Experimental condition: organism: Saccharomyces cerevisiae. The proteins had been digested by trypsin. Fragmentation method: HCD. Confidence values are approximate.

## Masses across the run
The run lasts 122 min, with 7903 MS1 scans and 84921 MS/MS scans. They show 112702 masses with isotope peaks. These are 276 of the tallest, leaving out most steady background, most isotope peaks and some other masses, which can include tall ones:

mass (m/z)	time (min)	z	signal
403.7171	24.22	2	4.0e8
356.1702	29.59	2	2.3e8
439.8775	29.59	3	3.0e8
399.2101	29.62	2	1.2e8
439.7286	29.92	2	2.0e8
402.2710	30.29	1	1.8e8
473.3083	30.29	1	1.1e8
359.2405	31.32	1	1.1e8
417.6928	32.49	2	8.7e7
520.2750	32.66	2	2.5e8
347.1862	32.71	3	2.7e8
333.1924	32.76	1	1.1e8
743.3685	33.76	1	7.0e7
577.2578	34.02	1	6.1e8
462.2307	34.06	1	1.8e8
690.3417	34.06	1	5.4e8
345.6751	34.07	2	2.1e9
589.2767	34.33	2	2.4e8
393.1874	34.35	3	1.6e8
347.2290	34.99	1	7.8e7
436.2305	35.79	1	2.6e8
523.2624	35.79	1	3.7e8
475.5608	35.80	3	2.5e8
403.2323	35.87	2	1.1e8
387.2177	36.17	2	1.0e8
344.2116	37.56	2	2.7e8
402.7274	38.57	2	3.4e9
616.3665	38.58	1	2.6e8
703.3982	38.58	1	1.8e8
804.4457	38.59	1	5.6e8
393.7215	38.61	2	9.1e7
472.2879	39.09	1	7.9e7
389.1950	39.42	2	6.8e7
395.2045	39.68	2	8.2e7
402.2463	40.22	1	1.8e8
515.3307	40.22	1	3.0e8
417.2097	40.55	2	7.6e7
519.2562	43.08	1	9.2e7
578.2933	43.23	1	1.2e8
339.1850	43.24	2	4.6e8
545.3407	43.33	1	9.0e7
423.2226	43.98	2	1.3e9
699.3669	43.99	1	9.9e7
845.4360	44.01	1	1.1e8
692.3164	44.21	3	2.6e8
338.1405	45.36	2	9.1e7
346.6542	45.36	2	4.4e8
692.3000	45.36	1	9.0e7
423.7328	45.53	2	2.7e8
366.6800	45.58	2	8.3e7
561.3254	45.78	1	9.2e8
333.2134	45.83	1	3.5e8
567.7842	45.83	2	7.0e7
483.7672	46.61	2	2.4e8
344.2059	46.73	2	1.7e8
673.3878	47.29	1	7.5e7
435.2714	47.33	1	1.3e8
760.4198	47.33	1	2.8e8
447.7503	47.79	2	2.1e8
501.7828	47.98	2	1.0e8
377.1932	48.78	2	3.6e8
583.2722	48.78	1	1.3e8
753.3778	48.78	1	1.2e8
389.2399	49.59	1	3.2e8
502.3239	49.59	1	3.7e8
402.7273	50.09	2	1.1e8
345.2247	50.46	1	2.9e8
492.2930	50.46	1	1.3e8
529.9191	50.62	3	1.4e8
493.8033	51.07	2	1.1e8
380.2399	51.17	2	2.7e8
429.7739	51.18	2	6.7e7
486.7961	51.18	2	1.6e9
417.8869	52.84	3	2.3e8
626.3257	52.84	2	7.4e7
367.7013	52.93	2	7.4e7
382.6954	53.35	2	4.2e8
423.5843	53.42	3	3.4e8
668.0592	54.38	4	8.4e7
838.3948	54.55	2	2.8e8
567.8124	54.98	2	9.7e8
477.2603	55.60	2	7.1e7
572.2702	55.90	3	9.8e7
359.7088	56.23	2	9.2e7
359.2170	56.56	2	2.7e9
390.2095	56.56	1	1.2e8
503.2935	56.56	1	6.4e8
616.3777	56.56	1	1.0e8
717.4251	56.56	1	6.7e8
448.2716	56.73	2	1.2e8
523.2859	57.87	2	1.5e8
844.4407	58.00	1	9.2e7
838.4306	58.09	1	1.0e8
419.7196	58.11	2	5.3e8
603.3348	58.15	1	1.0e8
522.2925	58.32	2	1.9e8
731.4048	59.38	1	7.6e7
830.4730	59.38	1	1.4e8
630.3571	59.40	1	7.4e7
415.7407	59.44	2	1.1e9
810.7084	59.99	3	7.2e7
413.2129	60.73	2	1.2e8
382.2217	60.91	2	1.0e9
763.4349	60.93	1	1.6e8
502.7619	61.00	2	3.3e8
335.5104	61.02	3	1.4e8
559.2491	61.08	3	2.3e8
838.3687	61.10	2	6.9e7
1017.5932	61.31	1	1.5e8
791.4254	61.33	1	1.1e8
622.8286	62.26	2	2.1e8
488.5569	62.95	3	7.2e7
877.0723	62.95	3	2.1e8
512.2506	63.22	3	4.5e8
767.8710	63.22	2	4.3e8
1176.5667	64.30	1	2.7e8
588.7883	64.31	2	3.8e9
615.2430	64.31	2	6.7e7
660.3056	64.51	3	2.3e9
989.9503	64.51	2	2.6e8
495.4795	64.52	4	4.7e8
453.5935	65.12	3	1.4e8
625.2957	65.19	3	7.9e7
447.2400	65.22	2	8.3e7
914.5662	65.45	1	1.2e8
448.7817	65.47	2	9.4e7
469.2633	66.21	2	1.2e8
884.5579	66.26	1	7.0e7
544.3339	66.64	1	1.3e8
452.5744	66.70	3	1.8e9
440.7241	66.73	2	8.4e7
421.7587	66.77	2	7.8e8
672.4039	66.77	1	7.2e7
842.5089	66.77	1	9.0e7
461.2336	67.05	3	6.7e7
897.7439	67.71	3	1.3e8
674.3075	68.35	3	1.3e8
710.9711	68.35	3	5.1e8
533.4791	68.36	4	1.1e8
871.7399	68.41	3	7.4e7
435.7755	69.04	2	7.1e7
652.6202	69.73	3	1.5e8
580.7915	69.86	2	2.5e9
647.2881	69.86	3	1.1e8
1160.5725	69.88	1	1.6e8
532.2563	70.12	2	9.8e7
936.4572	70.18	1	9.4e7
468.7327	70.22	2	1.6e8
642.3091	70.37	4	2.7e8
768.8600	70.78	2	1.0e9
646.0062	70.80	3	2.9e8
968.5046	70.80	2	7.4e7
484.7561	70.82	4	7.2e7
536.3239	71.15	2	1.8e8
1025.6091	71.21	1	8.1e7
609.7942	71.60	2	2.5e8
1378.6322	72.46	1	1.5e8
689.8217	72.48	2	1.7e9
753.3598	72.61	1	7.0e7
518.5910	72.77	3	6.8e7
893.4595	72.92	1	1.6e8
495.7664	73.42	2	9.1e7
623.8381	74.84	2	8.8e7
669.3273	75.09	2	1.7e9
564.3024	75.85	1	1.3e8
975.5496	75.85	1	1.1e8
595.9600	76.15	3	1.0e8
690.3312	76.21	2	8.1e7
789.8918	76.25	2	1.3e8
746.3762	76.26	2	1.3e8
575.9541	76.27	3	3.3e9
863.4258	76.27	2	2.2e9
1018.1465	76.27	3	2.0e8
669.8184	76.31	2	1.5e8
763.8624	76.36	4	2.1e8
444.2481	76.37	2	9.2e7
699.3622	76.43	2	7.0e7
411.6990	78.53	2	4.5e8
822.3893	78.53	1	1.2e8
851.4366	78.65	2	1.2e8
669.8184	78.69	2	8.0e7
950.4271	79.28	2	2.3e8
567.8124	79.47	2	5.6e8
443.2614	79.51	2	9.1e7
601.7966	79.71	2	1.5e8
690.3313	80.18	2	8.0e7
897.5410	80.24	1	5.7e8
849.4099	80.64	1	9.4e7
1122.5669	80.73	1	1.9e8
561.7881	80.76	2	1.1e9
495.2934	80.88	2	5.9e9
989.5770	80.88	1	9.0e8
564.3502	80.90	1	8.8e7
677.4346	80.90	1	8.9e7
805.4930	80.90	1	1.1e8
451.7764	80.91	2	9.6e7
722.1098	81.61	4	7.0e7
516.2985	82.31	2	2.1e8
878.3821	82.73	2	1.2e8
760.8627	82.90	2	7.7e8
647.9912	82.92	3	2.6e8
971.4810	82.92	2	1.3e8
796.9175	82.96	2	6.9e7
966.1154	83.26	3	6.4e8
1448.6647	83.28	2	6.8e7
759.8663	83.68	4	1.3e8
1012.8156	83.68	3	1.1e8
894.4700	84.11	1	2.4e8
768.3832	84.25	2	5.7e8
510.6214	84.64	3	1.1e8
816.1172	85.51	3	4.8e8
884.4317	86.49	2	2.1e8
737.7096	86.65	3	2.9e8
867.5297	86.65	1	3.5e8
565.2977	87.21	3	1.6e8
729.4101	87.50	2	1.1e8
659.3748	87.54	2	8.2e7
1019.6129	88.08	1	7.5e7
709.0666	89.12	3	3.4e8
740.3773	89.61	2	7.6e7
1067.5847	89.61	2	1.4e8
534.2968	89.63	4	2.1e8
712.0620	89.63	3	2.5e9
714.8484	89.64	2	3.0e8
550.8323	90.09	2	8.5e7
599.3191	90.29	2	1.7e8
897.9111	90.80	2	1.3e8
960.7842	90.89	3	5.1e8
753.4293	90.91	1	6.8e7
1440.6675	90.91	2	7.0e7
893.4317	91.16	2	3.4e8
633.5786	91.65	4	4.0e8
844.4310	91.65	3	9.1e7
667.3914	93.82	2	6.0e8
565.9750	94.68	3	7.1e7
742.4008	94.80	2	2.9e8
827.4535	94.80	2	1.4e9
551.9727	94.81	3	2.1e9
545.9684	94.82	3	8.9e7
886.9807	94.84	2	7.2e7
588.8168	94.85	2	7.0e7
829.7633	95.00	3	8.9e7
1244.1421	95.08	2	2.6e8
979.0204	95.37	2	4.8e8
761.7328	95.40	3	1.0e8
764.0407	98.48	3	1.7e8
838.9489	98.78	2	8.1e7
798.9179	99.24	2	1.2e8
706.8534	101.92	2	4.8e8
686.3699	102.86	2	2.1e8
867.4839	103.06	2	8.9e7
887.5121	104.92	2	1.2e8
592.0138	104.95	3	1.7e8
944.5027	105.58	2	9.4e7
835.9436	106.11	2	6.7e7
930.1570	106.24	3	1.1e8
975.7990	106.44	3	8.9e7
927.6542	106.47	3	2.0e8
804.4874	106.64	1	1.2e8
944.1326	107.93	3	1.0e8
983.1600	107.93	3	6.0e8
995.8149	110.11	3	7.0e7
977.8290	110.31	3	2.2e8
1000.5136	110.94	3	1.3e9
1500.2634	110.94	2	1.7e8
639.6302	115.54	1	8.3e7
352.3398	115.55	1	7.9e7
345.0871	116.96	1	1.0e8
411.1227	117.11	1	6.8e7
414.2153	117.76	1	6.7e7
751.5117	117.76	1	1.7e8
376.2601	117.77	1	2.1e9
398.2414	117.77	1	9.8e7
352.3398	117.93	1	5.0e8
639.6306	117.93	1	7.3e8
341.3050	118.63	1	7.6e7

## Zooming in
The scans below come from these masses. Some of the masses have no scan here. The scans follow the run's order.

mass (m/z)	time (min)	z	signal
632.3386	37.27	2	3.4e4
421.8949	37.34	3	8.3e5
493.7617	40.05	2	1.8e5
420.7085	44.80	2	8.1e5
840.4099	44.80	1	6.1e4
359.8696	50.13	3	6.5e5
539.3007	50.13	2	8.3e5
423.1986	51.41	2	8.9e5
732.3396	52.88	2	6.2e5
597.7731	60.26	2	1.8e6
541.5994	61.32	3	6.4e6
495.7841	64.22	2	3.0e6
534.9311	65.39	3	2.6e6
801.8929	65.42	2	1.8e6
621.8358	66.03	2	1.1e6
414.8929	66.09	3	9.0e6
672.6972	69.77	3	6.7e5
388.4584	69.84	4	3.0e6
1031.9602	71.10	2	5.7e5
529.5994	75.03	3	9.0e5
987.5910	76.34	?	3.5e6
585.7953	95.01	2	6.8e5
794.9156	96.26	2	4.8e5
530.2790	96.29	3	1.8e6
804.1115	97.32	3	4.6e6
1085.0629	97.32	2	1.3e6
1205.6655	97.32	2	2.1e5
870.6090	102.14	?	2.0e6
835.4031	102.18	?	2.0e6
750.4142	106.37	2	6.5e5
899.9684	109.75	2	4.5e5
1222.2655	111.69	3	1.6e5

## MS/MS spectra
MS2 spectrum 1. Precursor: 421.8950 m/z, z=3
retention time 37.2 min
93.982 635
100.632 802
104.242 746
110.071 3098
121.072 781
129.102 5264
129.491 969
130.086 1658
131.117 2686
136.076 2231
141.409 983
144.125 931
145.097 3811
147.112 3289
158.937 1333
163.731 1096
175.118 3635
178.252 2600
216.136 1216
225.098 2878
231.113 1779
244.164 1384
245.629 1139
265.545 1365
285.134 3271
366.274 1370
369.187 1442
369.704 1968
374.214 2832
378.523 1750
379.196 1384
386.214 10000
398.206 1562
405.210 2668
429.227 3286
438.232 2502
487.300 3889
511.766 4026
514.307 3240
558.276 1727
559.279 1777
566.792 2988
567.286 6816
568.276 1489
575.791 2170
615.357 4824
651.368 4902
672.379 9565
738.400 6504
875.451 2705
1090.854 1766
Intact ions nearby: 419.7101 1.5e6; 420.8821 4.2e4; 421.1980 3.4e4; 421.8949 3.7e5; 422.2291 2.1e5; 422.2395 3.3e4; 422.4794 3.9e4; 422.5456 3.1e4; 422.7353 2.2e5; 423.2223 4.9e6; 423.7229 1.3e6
Best hit: IQFHSHKPNR
Estimated probability: 99%
Peak labels:
imm. H 110.071
y1 175.118
internal HS 225.098
internal FH 285.134
y3-NH3 369.187
y6++ 369.704
y3 386.214
y7-H2O++ 429.227
y7++ 438.232
y8++ 511.766
y4 514.307
y9-H2O++ 566.792
y9-NH3++ 567.286
y9++ 575.791
y5 651.368
y6 738.400
y7 875.451

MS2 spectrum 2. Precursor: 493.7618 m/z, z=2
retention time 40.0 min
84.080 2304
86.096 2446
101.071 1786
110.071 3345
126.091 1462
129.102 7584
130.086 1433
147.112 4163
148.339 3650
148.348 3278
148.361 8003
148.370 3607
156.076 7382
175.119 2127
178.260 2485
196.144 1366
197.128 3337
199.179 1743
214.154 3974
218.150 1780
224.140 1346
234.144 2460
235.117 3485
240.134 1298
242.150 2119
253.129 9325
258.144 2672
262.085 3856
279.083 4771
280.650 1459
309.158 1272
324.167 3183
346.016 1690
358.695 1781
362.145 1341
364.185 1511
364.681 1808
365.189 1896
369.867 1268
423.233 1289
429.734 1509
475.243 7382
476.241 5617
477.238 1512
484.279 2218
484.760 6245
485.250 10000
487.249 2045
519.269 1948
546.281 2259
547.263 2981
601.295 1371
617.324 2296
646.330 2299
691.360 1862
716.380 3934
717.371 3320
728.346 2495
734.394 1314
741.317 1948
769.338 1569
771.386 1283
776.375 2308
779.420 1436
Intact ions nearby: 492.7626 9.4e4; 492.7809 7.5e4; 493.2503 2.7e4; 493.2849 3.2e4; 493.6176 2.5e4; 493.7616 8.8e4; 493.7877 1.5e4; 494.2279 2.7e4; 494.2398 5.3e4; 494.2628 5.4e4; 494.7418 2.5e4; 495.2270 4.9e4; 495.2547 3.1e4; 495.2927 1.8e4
Best hit: QLQGHVAPH
Estimated probability: 99%
Peak labels:
imm. L/I 86.096
a1 101.071
imm. H 110.071
y1 156.076
a2 214.154
b2-H2O 224.140
y2-H2O 235.117
b2 242.150
y2 253.129
y5++ 280.650
y6++ 309.158
y3 324.167
b7-H2O++ 358.695
y7-NH3++ 364.681
y4 423.233
y8++ 429.734
prec-H2O++ 484.760
prec-NH3++ 485.250
b5-H2O 546.281
b5-NH3 547.263
y6 617.324
b6-NH3 646.330
b7-H2O 716.380
b7-NH3 717.371
y7-NH3 728.346
b7 734.394

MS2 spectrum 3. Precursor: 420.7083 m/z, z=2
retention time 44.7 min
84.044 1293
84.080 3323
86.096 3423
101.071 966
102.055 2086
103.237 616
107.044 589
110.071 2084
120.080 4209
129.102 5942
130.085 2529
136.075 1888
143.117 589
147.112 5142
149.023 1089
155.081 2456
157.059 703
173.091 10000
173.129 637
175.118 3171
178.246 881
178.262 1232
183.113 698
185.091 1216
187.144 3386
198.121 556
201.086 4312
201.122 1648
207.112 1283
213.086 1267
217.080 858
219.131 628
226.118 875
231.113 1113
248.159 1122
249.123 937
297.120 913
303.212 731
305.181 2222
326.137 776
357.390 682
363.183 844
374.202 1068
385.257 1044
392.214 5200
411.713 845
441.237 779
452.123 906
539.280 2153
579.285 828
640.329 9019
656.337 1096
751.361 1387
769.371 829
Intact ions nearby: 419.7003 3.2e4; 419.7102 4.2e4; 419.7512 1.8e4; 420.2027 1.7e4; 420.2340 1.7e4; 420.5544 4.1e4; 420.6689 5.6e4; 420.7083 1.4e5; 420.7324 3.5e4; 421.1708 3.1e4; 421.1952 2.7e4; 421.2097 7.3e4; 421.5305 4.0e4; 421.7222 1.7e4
Best hit: AETFSGTK
Estimated probability: 99%
Peak labels:
imm. E-H2O 84.044
imm. K-NH3 84.080
imm. E 102.055
imm. F 120.080
y1-H2O 129.102
y1-NH3 130.085
y1 147.112
a2 173.091
b2 201.086
internal TF-H2O 231.113
y2 248.159
internal TF 249.123
y3 305.181
y4-H2O 374.202
y4 392.214
y5 539.280
y6 640.329
y7-H2O 751.361
y7 769.371

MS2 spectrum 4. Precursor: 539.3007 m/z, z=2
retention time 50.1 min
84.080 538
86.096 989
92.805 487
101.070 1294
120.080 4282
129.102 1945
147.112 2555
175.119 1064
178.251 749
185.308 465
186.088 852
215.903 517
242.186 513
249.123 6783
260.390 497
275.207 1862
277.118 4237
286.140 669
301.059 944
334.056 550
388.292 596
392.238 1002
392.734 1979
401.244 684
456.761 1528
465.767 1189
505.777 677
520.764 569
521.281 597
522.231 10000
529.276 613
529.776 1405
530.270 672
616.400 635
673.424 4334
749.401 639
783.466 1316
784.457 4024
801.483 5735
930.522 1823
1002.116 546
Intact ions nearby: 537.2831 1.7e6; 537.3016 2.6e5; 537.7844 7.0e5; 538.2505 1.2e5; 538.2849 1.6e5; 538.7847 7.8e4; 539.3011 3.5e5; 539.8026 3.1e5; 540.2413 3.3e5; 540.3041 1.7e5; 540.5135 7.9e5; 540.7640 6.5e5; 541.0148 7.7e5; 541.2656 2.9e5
Best hit: FEQGEVIKK
Estimated probability: 99%
Peak labels:
imm. K-NH3 84.080
imm. L/I 86.096
imm. Q 101.070
imm. F 120.080
y1-H2O 129.102
y1 147.112
internal QG 186.088
internal IK 242.186
a2 249.123
y2 275.207
b2 277.118
internal GEV 286.140
y3 388.292
y7-H2O++ 392.238
y7-NH3++ 392.734
y7++ 401.244
y8-H2O++ 456.761
y8++ 465.767
y5 616.400
y6 673.424
y7-H2O 783.466
y7-NH3 784.457
y7 801.483
y8 930.522

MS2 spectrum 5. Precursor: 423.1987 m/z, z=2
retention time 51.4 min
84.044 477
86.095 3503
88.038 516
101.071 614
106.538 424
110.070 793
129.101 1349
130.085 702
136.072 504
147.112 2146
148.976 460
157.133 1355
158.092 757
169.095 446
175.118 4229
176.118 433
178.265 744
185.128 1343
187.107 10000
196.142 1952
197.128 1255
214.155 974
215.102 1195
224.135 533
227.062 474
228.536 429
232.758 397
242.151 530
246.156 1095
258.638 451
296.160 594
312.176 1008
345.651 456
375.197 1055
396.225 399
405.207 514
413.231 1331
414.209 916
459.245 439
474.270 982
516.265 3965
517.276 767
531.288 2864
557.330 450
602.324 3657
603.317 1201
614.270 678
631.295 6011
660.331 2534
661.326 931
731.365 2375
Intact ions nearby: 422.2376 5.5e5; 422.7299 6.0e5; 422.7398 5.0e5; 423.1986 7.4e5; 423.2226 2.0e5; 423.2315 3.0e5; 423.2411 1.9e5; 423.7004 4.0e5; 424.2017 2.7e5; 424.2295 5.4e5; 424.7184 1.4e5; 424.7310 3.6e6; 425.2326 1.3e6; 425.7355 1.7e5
Best hit: DVDGFHR
Estimated probability: 98%
Peak labels:
a1 88.038
imm. H 110.070
y1-NH3 158.092
y1 175.118
a2 187.107
b2 215.102
y4++ 258.638
y2 312.176
y3 459.245
y4 516.265
y5-NH3 614.270
y5 631.295

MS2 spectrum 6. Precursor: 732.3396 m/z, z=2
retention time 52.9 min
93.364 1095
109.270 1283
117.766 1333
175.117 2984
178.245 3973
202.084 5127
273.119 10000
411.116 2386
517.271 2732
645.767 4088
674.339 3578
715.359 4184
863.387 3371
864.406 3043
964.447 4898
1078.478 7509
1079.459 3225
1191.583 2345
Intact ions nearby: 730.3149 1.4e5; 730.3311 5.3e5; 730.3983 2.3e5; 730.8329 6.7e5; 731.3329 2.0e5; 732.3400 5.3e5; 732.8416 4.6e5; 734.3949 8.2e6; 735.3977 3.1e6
Best hit: SNALNTDSDNASVR
Estimated probability: 90%
Peak labels:
y1 175.117
b2 202.084
b3 273.119
y8 863.387
y9 964.447
y10 1078.478
y11 1191.583

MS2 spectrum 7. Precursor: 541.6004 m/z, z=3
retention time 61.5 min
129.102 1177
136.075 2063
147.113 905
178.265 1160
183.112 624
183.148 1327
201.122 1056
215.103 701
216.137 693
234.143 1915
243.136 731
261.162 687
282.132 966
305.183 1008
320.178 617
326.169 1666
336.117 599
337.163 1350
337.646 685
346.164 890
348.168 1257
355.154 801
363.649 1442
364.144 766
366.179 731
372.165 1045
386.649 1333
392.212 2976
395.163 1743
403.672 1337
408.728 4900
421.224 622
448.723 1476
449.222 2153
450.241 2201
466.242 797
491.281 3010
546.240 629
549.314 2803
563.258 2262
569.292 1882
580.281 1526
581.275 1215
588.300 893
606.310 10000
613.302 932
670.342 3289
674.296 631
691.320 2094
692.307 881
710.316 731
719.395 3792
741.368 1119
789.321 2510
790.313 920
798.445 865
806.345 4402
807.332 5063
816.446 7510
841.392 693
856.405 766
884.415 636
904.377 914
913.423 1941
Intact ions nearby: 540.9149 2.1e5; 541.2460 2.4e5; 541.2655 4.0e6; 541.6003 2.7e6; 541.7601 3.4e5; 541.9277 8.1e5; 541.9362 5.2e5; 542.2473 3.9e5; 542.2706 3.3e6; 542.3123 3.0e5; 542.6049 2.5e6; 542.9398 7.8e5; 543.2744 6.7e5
Best hit: unknown

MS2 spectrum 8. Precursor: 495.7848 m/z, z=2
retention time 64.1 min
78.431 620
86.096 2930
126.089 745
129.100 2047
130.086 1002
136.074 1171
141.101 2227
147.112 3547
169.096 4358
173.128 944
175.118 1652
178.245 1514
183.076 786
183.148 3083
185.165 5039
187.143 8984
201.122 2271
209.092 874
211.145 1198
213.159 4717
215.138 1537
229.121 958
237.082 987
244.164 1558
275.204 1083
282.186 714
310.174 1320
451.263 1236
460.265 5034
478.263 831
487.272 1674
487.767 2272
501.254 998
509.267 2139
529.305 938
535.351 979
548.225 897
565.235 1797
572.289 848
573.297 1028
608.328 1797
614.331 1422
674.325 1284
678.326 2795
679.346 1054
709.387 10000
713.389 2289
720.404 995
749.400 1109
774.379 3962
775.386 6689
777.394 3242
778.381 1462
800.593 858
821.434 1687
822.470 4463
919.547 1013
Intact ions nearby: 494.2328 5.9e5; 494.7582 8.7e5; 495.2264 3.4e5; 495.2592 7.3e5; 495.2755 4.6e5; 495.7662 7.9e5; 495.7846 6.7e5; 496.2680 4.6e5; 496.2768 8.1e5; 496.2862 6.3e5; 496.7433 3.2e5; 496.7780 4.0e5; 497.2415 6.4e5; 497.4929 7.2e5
Best hit: APITVAQYK
Estimated probability: 99%
Peak labels:
imm. L/I 86.096
y1-H2O 129.100
y1-NH3 130.086
imm. Y 136.074
a2 141.101
y1 147.112
b2 169.096
b3 282.186
y2 310.174
y8-H2O++ 451.263
y8++ 460.265
prec-NH3++ 487.272
y4 509.267
y6 709.387
y7 822.470

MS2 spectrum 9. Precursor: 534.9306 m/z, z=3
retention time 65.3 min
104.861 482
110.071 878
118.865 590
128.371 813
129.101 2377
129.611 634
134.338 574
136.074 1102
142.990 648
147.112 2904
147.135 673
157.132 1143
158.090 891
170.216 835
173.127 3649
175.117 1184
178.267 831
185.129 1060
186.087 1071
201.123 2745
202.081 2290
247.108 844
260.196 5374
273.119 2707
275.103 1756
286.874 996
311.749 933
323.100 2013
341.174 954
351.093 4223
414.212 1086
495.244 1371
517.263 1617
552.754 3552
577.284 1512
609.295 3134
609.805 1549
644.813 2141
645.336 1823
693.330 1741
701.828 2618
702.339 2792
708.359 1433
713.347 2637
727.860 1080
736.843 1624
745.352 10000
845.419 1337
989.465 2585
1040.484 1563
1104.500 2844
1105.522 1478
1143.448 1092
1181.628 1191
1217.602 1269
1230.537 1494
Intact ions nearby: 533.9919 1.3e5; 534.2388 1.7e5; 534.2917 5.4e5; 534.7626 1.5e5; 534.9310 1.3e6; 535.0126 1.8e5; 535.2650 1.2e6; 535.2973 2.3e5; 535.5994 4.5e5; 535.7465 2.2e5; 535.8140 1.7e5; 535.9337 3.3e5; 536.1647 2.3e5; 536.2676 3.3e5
Best hit: ISNALDGSHSVM[+15.9949]DLK
Estimated probability: 99%
Peak labels:
imm. H 110.071
y1-H2O 129.101
y1 147.112
internal AL-CO 157.132
a2 173.127
internal AL 185.129
internal NA 186.087
b2 201.123
internal SN 202.081
y2 260.196
internal SNA 273.119
y7-H2O++ 414.212
y9++ 495.244
y10++ 552.754
y11++ 609.295
y12++ 644.813
y13-NH3++ 693.330
y13++ 701.828
y6 708.359
y14-CH4SO++ 713.347
y14-NH3++ 736.843
y14++ 745.352
y7 845.419
y9 989.465
y10 1104.500
y11 1217.602

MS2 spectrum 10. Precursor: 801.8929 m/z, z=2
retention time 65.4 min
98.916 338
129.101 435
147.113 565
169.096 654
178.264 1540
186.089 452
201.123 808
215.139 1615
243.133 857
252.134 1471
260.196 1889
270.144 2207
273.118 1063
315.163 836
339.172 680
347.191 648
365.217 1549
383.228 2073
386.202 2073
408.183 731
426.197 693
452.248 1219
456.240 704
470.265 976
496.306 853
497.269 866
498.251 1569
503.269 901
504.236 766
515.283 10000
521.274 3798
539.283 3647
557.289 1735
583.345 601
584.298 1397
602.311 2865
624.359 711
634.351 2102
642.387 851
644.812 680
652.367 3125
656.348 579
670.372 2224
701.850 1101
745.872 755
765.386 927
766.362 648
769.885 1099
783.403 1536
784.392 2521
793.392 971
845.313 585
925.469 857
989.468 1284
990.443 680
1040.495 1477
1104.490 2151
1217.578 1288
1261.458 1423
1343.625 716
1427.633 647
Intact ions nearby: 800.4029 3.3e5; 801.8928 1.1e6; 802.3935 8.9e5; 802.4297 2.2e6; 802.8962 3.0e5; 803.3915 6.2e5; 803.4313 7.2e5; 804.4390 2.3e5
Same neutral mass as scan 9, in a different charge state and at about the same time. Recurring here: that scan's b2, y1, y2, y9, y10, y11 and y12++.
Best hit: ISNALDGSHSVM[+15.9949]DLK
Estimated probability: 90%
Peak labels:
y1-H2O 129.101
y1 147.113
b2 201.123
y2 260.196
b3 315.163
b4 386.202
y12++ 644.812
y9-CH4SO 925.469
y9 989.468
y10-CH4SO 1040.495
y10 1104.490
y11 1217.578

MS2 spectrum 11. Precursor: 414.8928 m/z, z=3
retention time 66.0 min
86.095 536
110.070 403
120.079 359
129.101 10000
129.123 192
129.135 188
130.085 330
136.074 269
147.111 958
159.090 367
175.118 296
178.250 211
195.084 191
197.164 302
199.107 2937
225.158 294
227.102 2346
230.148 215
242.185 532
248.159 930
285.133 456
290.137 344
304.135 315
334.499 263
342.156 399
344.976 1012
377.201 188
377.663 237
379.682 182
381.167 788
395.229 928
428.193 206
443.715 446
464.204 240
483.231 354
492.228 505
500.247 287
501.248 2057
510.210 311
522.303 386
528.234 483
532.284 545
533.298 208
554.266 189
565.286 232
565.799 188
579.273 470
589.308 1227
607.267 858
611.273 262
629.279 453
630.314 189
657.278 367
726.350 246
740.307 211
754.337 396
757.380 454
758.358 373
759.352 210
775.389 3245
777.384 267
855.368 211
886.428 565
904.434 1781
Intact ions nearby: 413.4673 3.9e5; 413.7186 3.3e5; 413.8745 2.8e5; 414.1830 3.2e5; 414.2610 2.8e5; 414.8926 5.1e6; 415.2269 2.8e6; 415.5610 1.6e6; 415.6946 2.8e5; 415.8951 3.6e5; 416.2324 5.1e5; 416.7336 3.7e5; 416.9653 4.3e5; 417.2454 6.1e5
Best hit: LKPEWGHFTK
Estimated probability: 99%
Peak labels:
imm. L/I 86.095
imm. H 110.070
imm. F 120.079
y1-H2O 129.101
y1-NH3 130.085
y1 147.111
imm. W 159.090
b2-NH3 225.158
y2-H2O 230.148
b2 242.185
y2 248.159
y8+++ 334.499
internal GHF 342.156
y6-NH3++ 379.682
internal WGH 381.167
y3 395.229
y7-H2O++ 443.715
y8++ 501.248
internal EWGH 510.210
internal WGHF 528.234
y4 532.284
y9++ 565.286
y5 589.308
y6-H2O 757.380
y6-NH3 758.358
y6 775.389
y7-H2O 886.428
y7 904.434

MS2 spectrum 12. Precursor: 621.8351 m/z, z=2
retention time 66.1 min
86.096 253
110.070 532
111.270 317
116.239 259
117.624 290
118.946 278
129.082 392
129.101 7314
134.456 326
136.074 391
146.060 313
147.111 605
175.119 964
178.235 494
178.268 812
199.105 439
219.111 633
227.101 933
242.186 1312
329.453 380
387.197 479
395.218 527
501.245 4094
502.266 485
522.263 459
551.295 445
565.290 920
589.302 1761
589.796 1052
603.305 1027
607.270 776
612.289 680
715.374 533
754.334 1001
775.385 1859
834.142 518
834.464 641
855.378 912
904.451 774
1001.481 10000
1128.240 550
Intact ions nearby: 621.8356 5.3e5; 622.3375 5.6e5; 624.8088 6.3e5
Same neutral mass as scan 11, at another charge and at about the same time. Recurring here: scan 11's b2, y1, y5, y6, y8++ and y9++.
Best hit: LKPEWGHFTK
Estimated probability: 98%
Peak labels:
imm. L/I 86.096
imm. H 110.070
y1-H2O 129.101
y1 147.111
internal PE-CO 199.105
internal PE 227.101
b2 242.186
y8++ 501.245
y9++ 565.290
y5 589.302
y6 775.385
y8 1001.481

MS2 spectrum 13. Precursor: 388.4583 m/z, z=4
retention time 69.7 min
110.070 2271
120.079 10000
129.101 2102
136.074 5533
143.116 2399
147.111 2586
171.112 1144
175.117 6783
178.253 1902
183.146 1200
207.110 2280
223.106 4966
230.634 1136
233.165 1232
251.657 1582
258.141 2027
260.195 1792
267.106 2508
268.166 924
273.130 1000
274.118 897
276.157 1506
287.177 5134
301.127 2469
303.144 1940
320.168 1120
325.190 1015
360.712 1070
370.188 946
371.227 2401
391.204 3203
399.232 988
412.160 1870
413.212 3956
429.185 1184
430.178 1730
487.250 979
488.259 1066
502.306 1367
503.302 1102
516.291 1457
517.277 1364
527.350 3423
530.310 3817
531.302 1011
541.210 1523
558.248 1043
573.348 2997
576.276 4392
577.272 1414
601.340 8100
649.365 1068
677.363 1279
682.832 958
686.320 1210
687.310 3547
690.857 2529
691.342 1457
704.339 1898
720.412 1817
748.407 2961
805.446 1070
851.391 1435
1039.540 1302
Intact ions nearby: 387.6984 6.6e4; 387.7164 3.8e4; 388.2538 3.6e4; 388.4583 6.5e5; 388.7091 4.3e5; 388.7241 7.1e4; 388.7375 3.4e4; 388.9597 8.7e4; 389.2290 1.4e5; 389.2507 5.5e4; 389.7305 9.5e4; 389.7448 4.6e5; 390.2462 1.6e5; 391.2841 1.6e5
Best hit: VAYRPLFQYHEK
Estimated probability: 99%
Peak labels:
imm. H 110.070
imm. F 120.079
y1-H2O 129.101
imm. Y 136.074
a2 143.116
y1 147.111
b2 171.112
y3++ 207.110
y2-H2O 258.141
y2 276.157
internal AYR 391.204
y3 413.212
internal QYH 429.185
internal AYRP 488.259
internal YRPL 530.310
y4 576.276
y5-H2O 686.320
y5-NH3 687.310
y10++ 690.857
y5 704.339
y6 851.391

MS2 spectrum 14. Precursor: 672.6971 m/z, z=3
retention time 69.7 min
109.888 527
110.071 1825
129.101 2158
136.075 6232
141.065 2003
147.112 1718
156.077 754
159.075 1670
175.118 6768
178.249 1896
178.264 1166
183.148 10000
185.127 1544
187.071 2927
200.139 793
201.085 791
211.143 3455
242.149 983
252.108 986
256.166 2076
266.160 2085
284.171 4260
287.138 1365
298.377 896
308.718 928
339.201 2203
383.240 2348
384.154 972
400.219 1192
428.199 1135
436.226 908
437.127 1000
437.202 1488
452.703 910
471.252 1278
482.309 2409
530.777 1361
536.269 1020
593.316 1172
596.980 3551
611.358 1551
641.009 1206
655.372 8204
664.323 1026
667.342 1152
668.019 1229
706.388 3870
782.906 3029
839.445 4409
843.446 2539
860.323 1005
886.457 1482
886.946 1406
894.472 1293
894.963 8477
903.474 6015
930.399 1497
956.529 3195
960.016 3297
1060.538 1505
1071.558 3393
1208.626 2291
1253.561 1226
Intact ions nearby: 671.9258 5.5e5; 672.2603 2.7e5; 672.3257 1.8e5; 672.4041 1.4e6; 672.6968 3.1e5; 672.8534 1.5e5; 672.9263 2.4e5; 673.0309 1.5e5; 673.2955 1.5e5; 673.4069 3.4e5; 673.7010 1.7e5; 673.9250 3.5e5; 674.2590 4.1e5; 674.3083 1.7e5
Best hit: PIQLNNKHDLHLRPGTY
Estimated probability: 99%
Peak labels:
imm. H 110.071
imm. Y 136.075
internal GT-H2O 141.065
internal GT 159.075
a2 183.148
b2 211.143
internal IQ 242.149
internal KH 266.160
b3 339.201
y4 437.202
b9++ 530.777
y6 706.388
y13++ 782.906
y14++ 839.445
y7 843.446
y15-H2O++ 894.472
y15-NH3++ 894.963
y15++ 903.474
y8 956.529
y16++ 960.016
b9 1060.538
y9 1071.558
y10 1208.626

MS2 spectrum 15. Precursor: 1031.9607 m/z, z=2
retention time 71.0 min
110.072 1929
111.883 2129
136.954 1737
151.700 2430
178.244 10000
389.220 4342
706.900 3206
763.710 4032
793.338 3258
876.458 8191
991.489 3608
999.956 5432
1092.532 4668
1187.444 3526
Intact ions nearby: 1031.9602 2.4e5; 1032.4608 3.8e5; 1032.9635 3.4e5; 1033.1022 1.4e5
Best hit: [+42.0106]-M[+15.9949]NTDSHNLSEPYNIGGQK
Estimated probability: 60%
Peak labels:
imm. H 110.072
y4 389.220
y8 876.458
prec-CH4SO++ 999.956
y10 1092.532
b10 1187.444

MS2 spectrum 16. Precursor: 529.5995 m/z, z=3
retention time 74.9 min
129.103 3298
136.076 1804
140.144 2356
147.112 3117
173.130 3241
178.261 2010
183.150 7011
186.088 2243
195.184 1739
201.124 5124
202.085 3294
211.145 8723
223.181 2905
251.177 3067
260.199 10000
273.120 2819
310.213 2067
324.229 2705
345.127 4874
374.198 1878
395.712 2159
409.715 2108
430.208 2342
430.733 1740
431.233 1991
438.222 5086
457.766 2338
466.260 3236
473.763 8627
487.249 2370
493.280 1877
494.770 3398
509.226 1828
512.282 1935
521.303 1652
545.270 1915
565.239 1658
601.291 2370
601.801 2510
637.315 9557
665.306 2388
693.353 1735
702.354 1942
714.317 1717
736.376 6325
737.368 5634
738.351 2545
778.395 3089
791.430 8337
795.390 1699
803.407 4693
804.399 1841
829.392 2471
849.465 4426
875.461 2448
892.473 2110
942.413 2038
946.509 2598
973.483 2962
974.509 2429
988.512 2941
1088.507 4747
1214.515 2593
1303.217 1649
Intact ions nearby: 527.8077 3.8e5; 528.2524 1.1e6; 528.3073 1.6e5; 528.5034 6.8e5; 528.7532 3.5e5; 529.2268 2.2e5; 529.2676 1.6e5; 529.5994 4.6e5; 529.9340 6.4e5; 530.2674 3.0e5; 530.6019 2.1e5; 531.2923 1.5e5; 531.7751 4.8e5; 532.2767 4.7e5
Relative to scan 9, the neutral mass is about 15.99 Da lighter. Recurring here: that scan's b2, y1 and y2. Shifted by that mass, divided by the ion's charge: that scan's y9 to 973.483, y9++ to 487.249, y10 to 1088.507, y11++ to 601.291, y14++ to 737.368.
Best hit: ISNALDGSHSVMDLK
Estimated probability: 99%
Peak labels:
y1-H2O 129.103
y1 147.112
a2 173.130
b2 201.124
y2 260.199
y9++ 487.249
y11++ 601.291
y14++ 737.368
y9 973.483
y10 1088.507

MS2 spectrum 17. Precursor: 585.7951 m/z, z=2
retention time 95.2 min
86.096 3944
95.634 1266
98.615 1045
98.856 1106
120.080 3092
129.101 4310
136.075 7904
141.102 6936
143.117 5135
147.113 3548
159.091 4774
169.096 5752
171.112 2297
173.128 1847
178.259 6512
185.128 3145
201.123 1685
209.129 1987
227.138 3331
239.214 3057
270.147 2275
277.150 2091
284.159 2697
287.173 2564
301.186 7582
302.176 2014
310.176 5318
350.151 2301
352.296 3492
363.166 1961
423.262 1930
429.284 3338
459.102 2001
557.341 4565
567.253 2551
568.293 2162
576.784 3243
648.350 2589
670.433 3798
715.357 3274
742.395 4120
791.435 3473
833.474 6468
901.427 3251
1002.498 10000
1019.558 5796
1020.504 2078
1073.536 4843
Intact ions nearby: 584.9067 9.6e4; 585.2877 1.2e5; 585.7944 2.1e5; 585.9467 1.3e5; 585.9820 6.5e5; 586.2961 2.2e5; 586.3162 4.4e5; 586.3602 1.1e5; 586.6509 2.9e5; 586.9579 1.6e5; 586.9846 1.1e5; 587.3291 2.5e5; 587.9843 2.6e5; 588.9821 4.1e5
Best hit: PATWEYLYK
Estimated probability: 99%
Peak labels:
imm. L/I 86.096
y1-H2O 129.101
imm. Y 136.075
a2 141.102
y1 147.113
imm. W 159.091
b2 169.096
b3 270.147
y2 310.176
y3 423.262
b5-H2O 567.253
prec-H2O++ 576.784
y5 715.357
y7 1002.498
y8 1073.536

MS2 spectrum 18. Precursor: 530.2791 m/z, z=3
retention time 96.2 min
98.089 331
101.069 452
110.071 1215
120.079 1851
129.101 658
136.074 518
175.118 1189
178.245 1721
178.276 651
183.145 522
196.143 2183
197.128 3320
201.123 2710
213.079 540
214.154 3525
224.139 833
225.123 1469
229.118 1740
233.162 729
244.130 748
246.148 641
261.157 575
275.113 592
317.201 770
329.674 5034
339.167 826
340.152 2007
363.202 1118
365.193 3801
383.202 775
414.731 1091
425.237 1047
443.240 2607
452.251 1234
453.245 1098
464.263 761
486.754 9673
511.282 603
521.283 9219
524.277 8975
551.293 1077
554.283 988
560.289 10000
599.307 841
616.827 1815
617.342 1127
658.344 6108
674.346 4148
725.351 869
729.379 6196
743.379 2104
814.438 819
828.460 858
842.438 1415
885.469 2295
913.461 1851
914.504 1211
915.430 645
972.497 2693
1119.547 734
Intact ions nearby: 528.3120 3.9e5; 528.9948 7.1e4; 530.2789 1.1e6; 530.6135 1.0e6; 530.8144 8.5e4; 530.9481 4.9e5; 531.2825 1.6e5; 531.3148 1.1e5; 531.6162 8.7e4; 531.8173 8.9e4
Best hit: QLDLFSGVAHGFAAR
Estimated probability: 99%
Peak labels:
a1 101.069
imm. H 110.071
imm. F 120.079
y1 175.118
internal LD-CO 201.123
a2 214.154
b2-H2O 224.139
b2-NH3 225.123
internal LD 229.118
internal SGV 244.130
internal LF 261.157
y6++ 329.674
b3-H2O 339.167
b3-NH3 340.152
y7++ 365.193
y8++ 414.731
y9++ 443.240
b4-H2O 452.251
y4 464.263
y10++ 486.754
y5 521.283
prec-H2O+++ 524.277
y11-H2O++ 551.293
b11-H2O++ 554.283
y11++ 560.289
b5-H2O 599.307
y12++ 616.827
b5 617.342
y6 658.344
y13++ 674.346
y7 729.379
b7-H2O 743.379
y8 828.460
b8-H2O 842.438
y9 885.469
b9-H2O 913.461
y10 972.497
y11 1119.547

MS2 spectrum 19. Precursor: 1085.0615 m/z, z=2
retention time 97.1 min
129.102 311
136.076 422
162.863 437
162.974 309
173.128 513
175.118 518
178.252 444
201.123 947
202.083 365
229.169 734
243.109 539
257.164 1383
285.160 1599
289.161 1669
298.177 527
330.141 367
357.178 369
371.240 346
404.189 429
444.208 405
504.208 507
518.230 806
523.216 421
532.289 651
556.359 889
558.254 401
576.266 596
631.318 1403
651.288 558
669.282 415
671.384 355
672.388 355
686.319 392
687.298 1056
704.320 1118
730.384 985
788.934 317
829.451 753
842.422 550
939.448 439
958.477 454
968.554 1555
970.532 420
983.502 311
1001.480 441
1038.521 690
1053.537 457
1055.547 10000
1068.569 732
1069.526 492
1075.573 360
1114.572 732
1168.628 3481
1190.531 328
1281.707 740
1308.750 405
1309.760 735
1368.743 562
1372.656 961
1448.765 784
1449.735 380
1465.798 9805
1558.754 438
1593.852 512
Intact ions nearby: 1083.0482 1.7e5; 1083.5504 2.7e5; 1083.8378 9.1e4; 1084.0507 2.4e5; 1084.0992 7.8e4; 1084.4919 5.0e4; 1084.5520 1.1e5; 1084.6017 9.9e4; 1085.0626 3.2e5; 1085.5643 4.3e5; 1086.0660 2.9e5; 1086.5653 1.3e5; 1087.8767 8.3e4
Best hit: SLSSSNQPSLLPEVVLNDNR
Estimated probability: 99%
Peak labels:
a2 173.128
y1 175.118
b2 201.123
internal SN 202.083
internal NQ 243.109
y2 289.161
internal PSL 298.177
internal SNQ 330.141
b4-H2O 357.178
y3 404.189
b5-H2O 444.208
y4 518.230
b6-H2O 558.254
b6 576.266
y5 631.318
b7-NH3 687.298
b7 704.320
y6 730.384
y7 829.451
b10 1001.480
y9-NH3 1038.521
y9 1055.547
b11 1114.572
y10 1168.628
y11 1281.707
y12 1368.743
y13-NH3 1448.765
y13 1465.798
y14 1593.852

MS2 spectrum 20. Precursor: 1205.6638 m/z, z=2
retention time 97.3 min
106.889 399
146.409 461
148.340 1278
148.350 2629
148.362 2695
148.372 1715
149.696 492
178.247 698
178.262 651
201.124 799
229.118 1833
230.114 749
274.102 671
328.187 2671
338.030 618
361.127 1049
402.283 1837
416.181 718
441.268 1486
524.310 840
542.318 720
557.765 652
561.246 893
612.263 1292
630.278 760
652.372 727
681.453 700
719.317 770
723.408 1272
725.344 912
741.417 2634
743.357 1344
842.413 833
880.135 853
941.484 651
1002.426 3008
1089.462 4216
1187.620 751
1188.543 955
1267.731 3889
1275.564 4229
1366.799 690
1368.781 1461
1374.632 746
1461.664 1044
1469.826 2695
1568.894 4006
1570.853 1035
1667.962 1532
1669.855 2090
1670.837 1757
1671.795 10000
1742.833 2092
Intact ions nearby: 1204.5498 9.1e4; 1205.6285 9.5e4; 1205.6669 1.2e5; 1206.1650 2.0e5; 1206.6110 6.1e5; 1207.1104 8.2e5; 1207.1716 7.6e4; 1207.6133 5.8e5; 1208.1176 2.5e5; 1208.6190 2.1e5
Best hit: ESGIDGALVVTTPQEVALLDVRK
Estimated probability: 90%
Peak labels:
b3 274.102
internal LDV 328.187
y3 402.283
internal LLDV 441.268
b7-H2O 612.263
b7 630.278
b8-H2O 725.344
b8 743.357
b9 842.413
b10 941.484
y11 1267.731
y12 1368.781
y13 1469.826
y14 1568.894
y15 1667.962

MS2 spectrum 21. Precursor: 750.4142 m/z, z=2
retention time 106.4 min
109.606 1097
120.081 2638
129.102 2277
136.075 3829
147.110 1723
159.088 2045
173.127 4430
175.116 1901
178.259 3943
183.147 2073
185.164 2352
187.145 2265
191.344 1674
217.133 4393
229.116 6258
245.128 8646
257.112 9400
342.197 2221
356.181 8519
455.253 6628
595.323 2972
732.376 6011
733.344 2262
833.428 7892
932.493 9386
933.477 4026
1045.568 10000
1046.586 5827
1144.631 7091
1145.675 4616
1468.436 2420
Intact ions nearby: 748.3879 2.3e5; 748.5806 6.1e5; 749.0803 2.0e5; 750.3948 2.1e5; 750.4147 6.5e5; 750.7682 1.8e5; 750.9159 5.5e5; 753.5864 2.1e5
Best hit: [+42.0106]-DVVVLVTHGIYSR
Estimated probability: 70%
Peak labels:
imm. Y 136.075
y1 175.116
a2 229.116
y2-NH3 245.128
b2 257.112
b3 356.181
b4 455.253
y5 595.323
y6 732.376
y7 833.428
y8 932.493
y9 1045.568
y10 1144.631

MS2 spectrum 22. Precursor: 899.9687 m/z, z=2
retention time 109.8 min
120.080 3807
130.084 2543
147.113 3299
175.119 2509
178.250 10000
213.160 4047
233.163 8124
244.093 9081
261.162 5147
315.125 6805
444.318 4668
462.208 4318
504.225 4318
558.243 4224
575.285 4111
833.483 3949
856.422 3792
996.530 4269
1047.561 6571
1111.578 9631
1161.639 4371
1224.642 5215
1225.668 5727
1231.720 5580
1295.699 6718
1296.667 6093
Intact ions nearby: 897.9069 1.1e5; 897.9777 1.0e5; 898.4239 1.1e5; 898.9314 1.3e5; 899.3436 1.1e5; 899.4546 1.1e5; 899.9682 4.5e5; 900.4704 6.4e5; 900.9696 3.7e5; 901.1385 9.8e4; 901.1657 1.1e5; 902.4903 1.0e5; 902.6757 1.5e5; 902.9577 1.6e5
Best hit: IFNEAIDYLM[+15.9949]ELAIK
Estimated probability: 99%
Peak labels:
imm. F 120.080
y1-NH3 130.084
y1 147.113
a2 233.163
internal NE 244.093
b2 261.162
y4 444.318
b5 575.285
y7 833.483
y8 996.530
y9 1111.578
y10 1224.642
y11 1295.699

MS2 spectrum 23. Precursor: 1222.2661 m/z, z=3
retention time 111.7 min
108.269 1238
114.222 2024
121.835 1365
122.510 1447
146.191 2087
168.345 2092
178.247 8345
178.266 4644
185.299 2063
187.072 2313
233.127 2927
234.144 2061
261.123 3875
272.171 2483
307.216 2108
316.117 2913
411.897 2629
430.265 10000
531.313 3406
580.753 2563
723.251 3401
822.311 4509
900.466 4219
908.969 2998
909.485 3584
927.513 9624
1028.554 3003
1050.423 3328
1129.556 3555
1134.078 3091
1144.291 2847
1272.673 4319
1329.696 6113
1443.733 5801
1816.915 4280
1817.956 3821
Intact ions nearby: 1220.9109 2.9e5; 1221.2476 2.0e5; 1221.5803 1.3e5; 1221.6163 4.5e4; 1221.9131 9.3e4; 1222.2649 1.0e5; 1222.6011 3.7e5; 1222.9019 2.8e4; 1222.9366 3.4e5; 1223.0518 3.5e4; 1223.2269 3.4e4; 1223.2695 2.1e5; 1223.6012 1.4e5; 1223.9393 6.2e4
Best hit: DAEYDEVVEIDLNTLEPYINGPFTPDLATPVSK
Estimated probability: 90%
Peak labels:
b2 187.072
internal PY-CO 233.127
y2 234.144
internal PY 261.123
b3 316.117
y4 430.265
y5 531.313
b6 723.251
b7 822.311
y17-NH3++ 900.466
y17++ 908.969
y9-H2O 909.485
y9 927.513
y10 1028.554
b9 1050.423
y12 1272.673
y13 1329.696
y14 1443.733
y17 1816.915

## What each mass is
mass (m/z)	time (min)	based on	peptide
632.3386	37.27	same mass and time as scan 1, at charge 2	IQFHSHKPNR
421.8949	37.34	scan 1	IQFHSHKPNR
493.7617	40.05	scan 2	QLQGHVAPH
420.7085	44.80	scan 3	AETFSGTK
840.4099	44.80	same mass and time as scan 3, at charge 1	AETFSGTK
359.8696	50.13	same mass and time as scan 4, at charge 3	FEQGEVIKK
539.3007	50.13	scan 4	FEQGEVIKK
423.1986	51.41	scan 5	DVDGFHR
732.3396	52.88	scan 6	SNALNTDSDNASVR
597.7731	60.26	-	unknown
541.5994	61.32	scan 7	unknown
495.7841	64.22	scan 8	APITVAQYK
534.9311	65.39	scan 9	ISNALDGSHSVM[+15.9949]DLK
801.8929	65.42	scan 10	ISNALDGSHSVM[+15.9949]DLK
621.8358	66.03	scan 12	LKPEWGHFTK
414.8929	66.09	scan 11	LKPEWGHFTK
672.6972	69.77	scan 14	PIQLNNKHDLHLRPGTY
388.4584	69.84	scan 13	VAYRPLFQYHEK
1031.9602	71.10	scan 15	[+42.0106]-M[+15.9949]NTDSHNLSEPYNIGGQK (uncertain)
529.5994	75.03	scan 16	ISNALDGSHSVMDLK
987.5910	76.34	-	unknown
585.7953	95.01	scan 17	PATWEYLYK
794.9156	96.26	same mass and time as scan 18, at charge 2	QLDLFSGVAHGFAAR
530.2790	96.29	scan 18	QLDLFSGVAHGFAAR
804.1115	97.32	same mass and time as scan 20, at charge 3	ESGIDGALVVTTPQEVALLDVRK
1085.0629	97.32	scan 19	SLSSSNQPSLLPEVVLNDNR
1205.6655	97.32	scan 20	ESGIDGALVVTTPQEVALLDVRK
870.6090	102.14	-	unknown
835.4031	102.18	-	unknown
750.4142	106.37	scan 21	[+42.0106]-DVVVLVTHGIYSR (uncertain)
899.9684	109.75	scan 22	IFNEAIDYLM[+15.9949]ELAIK
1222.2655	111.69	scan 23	DAEYDEVVEIDLNTLEPYINGPFTPDLATPVSK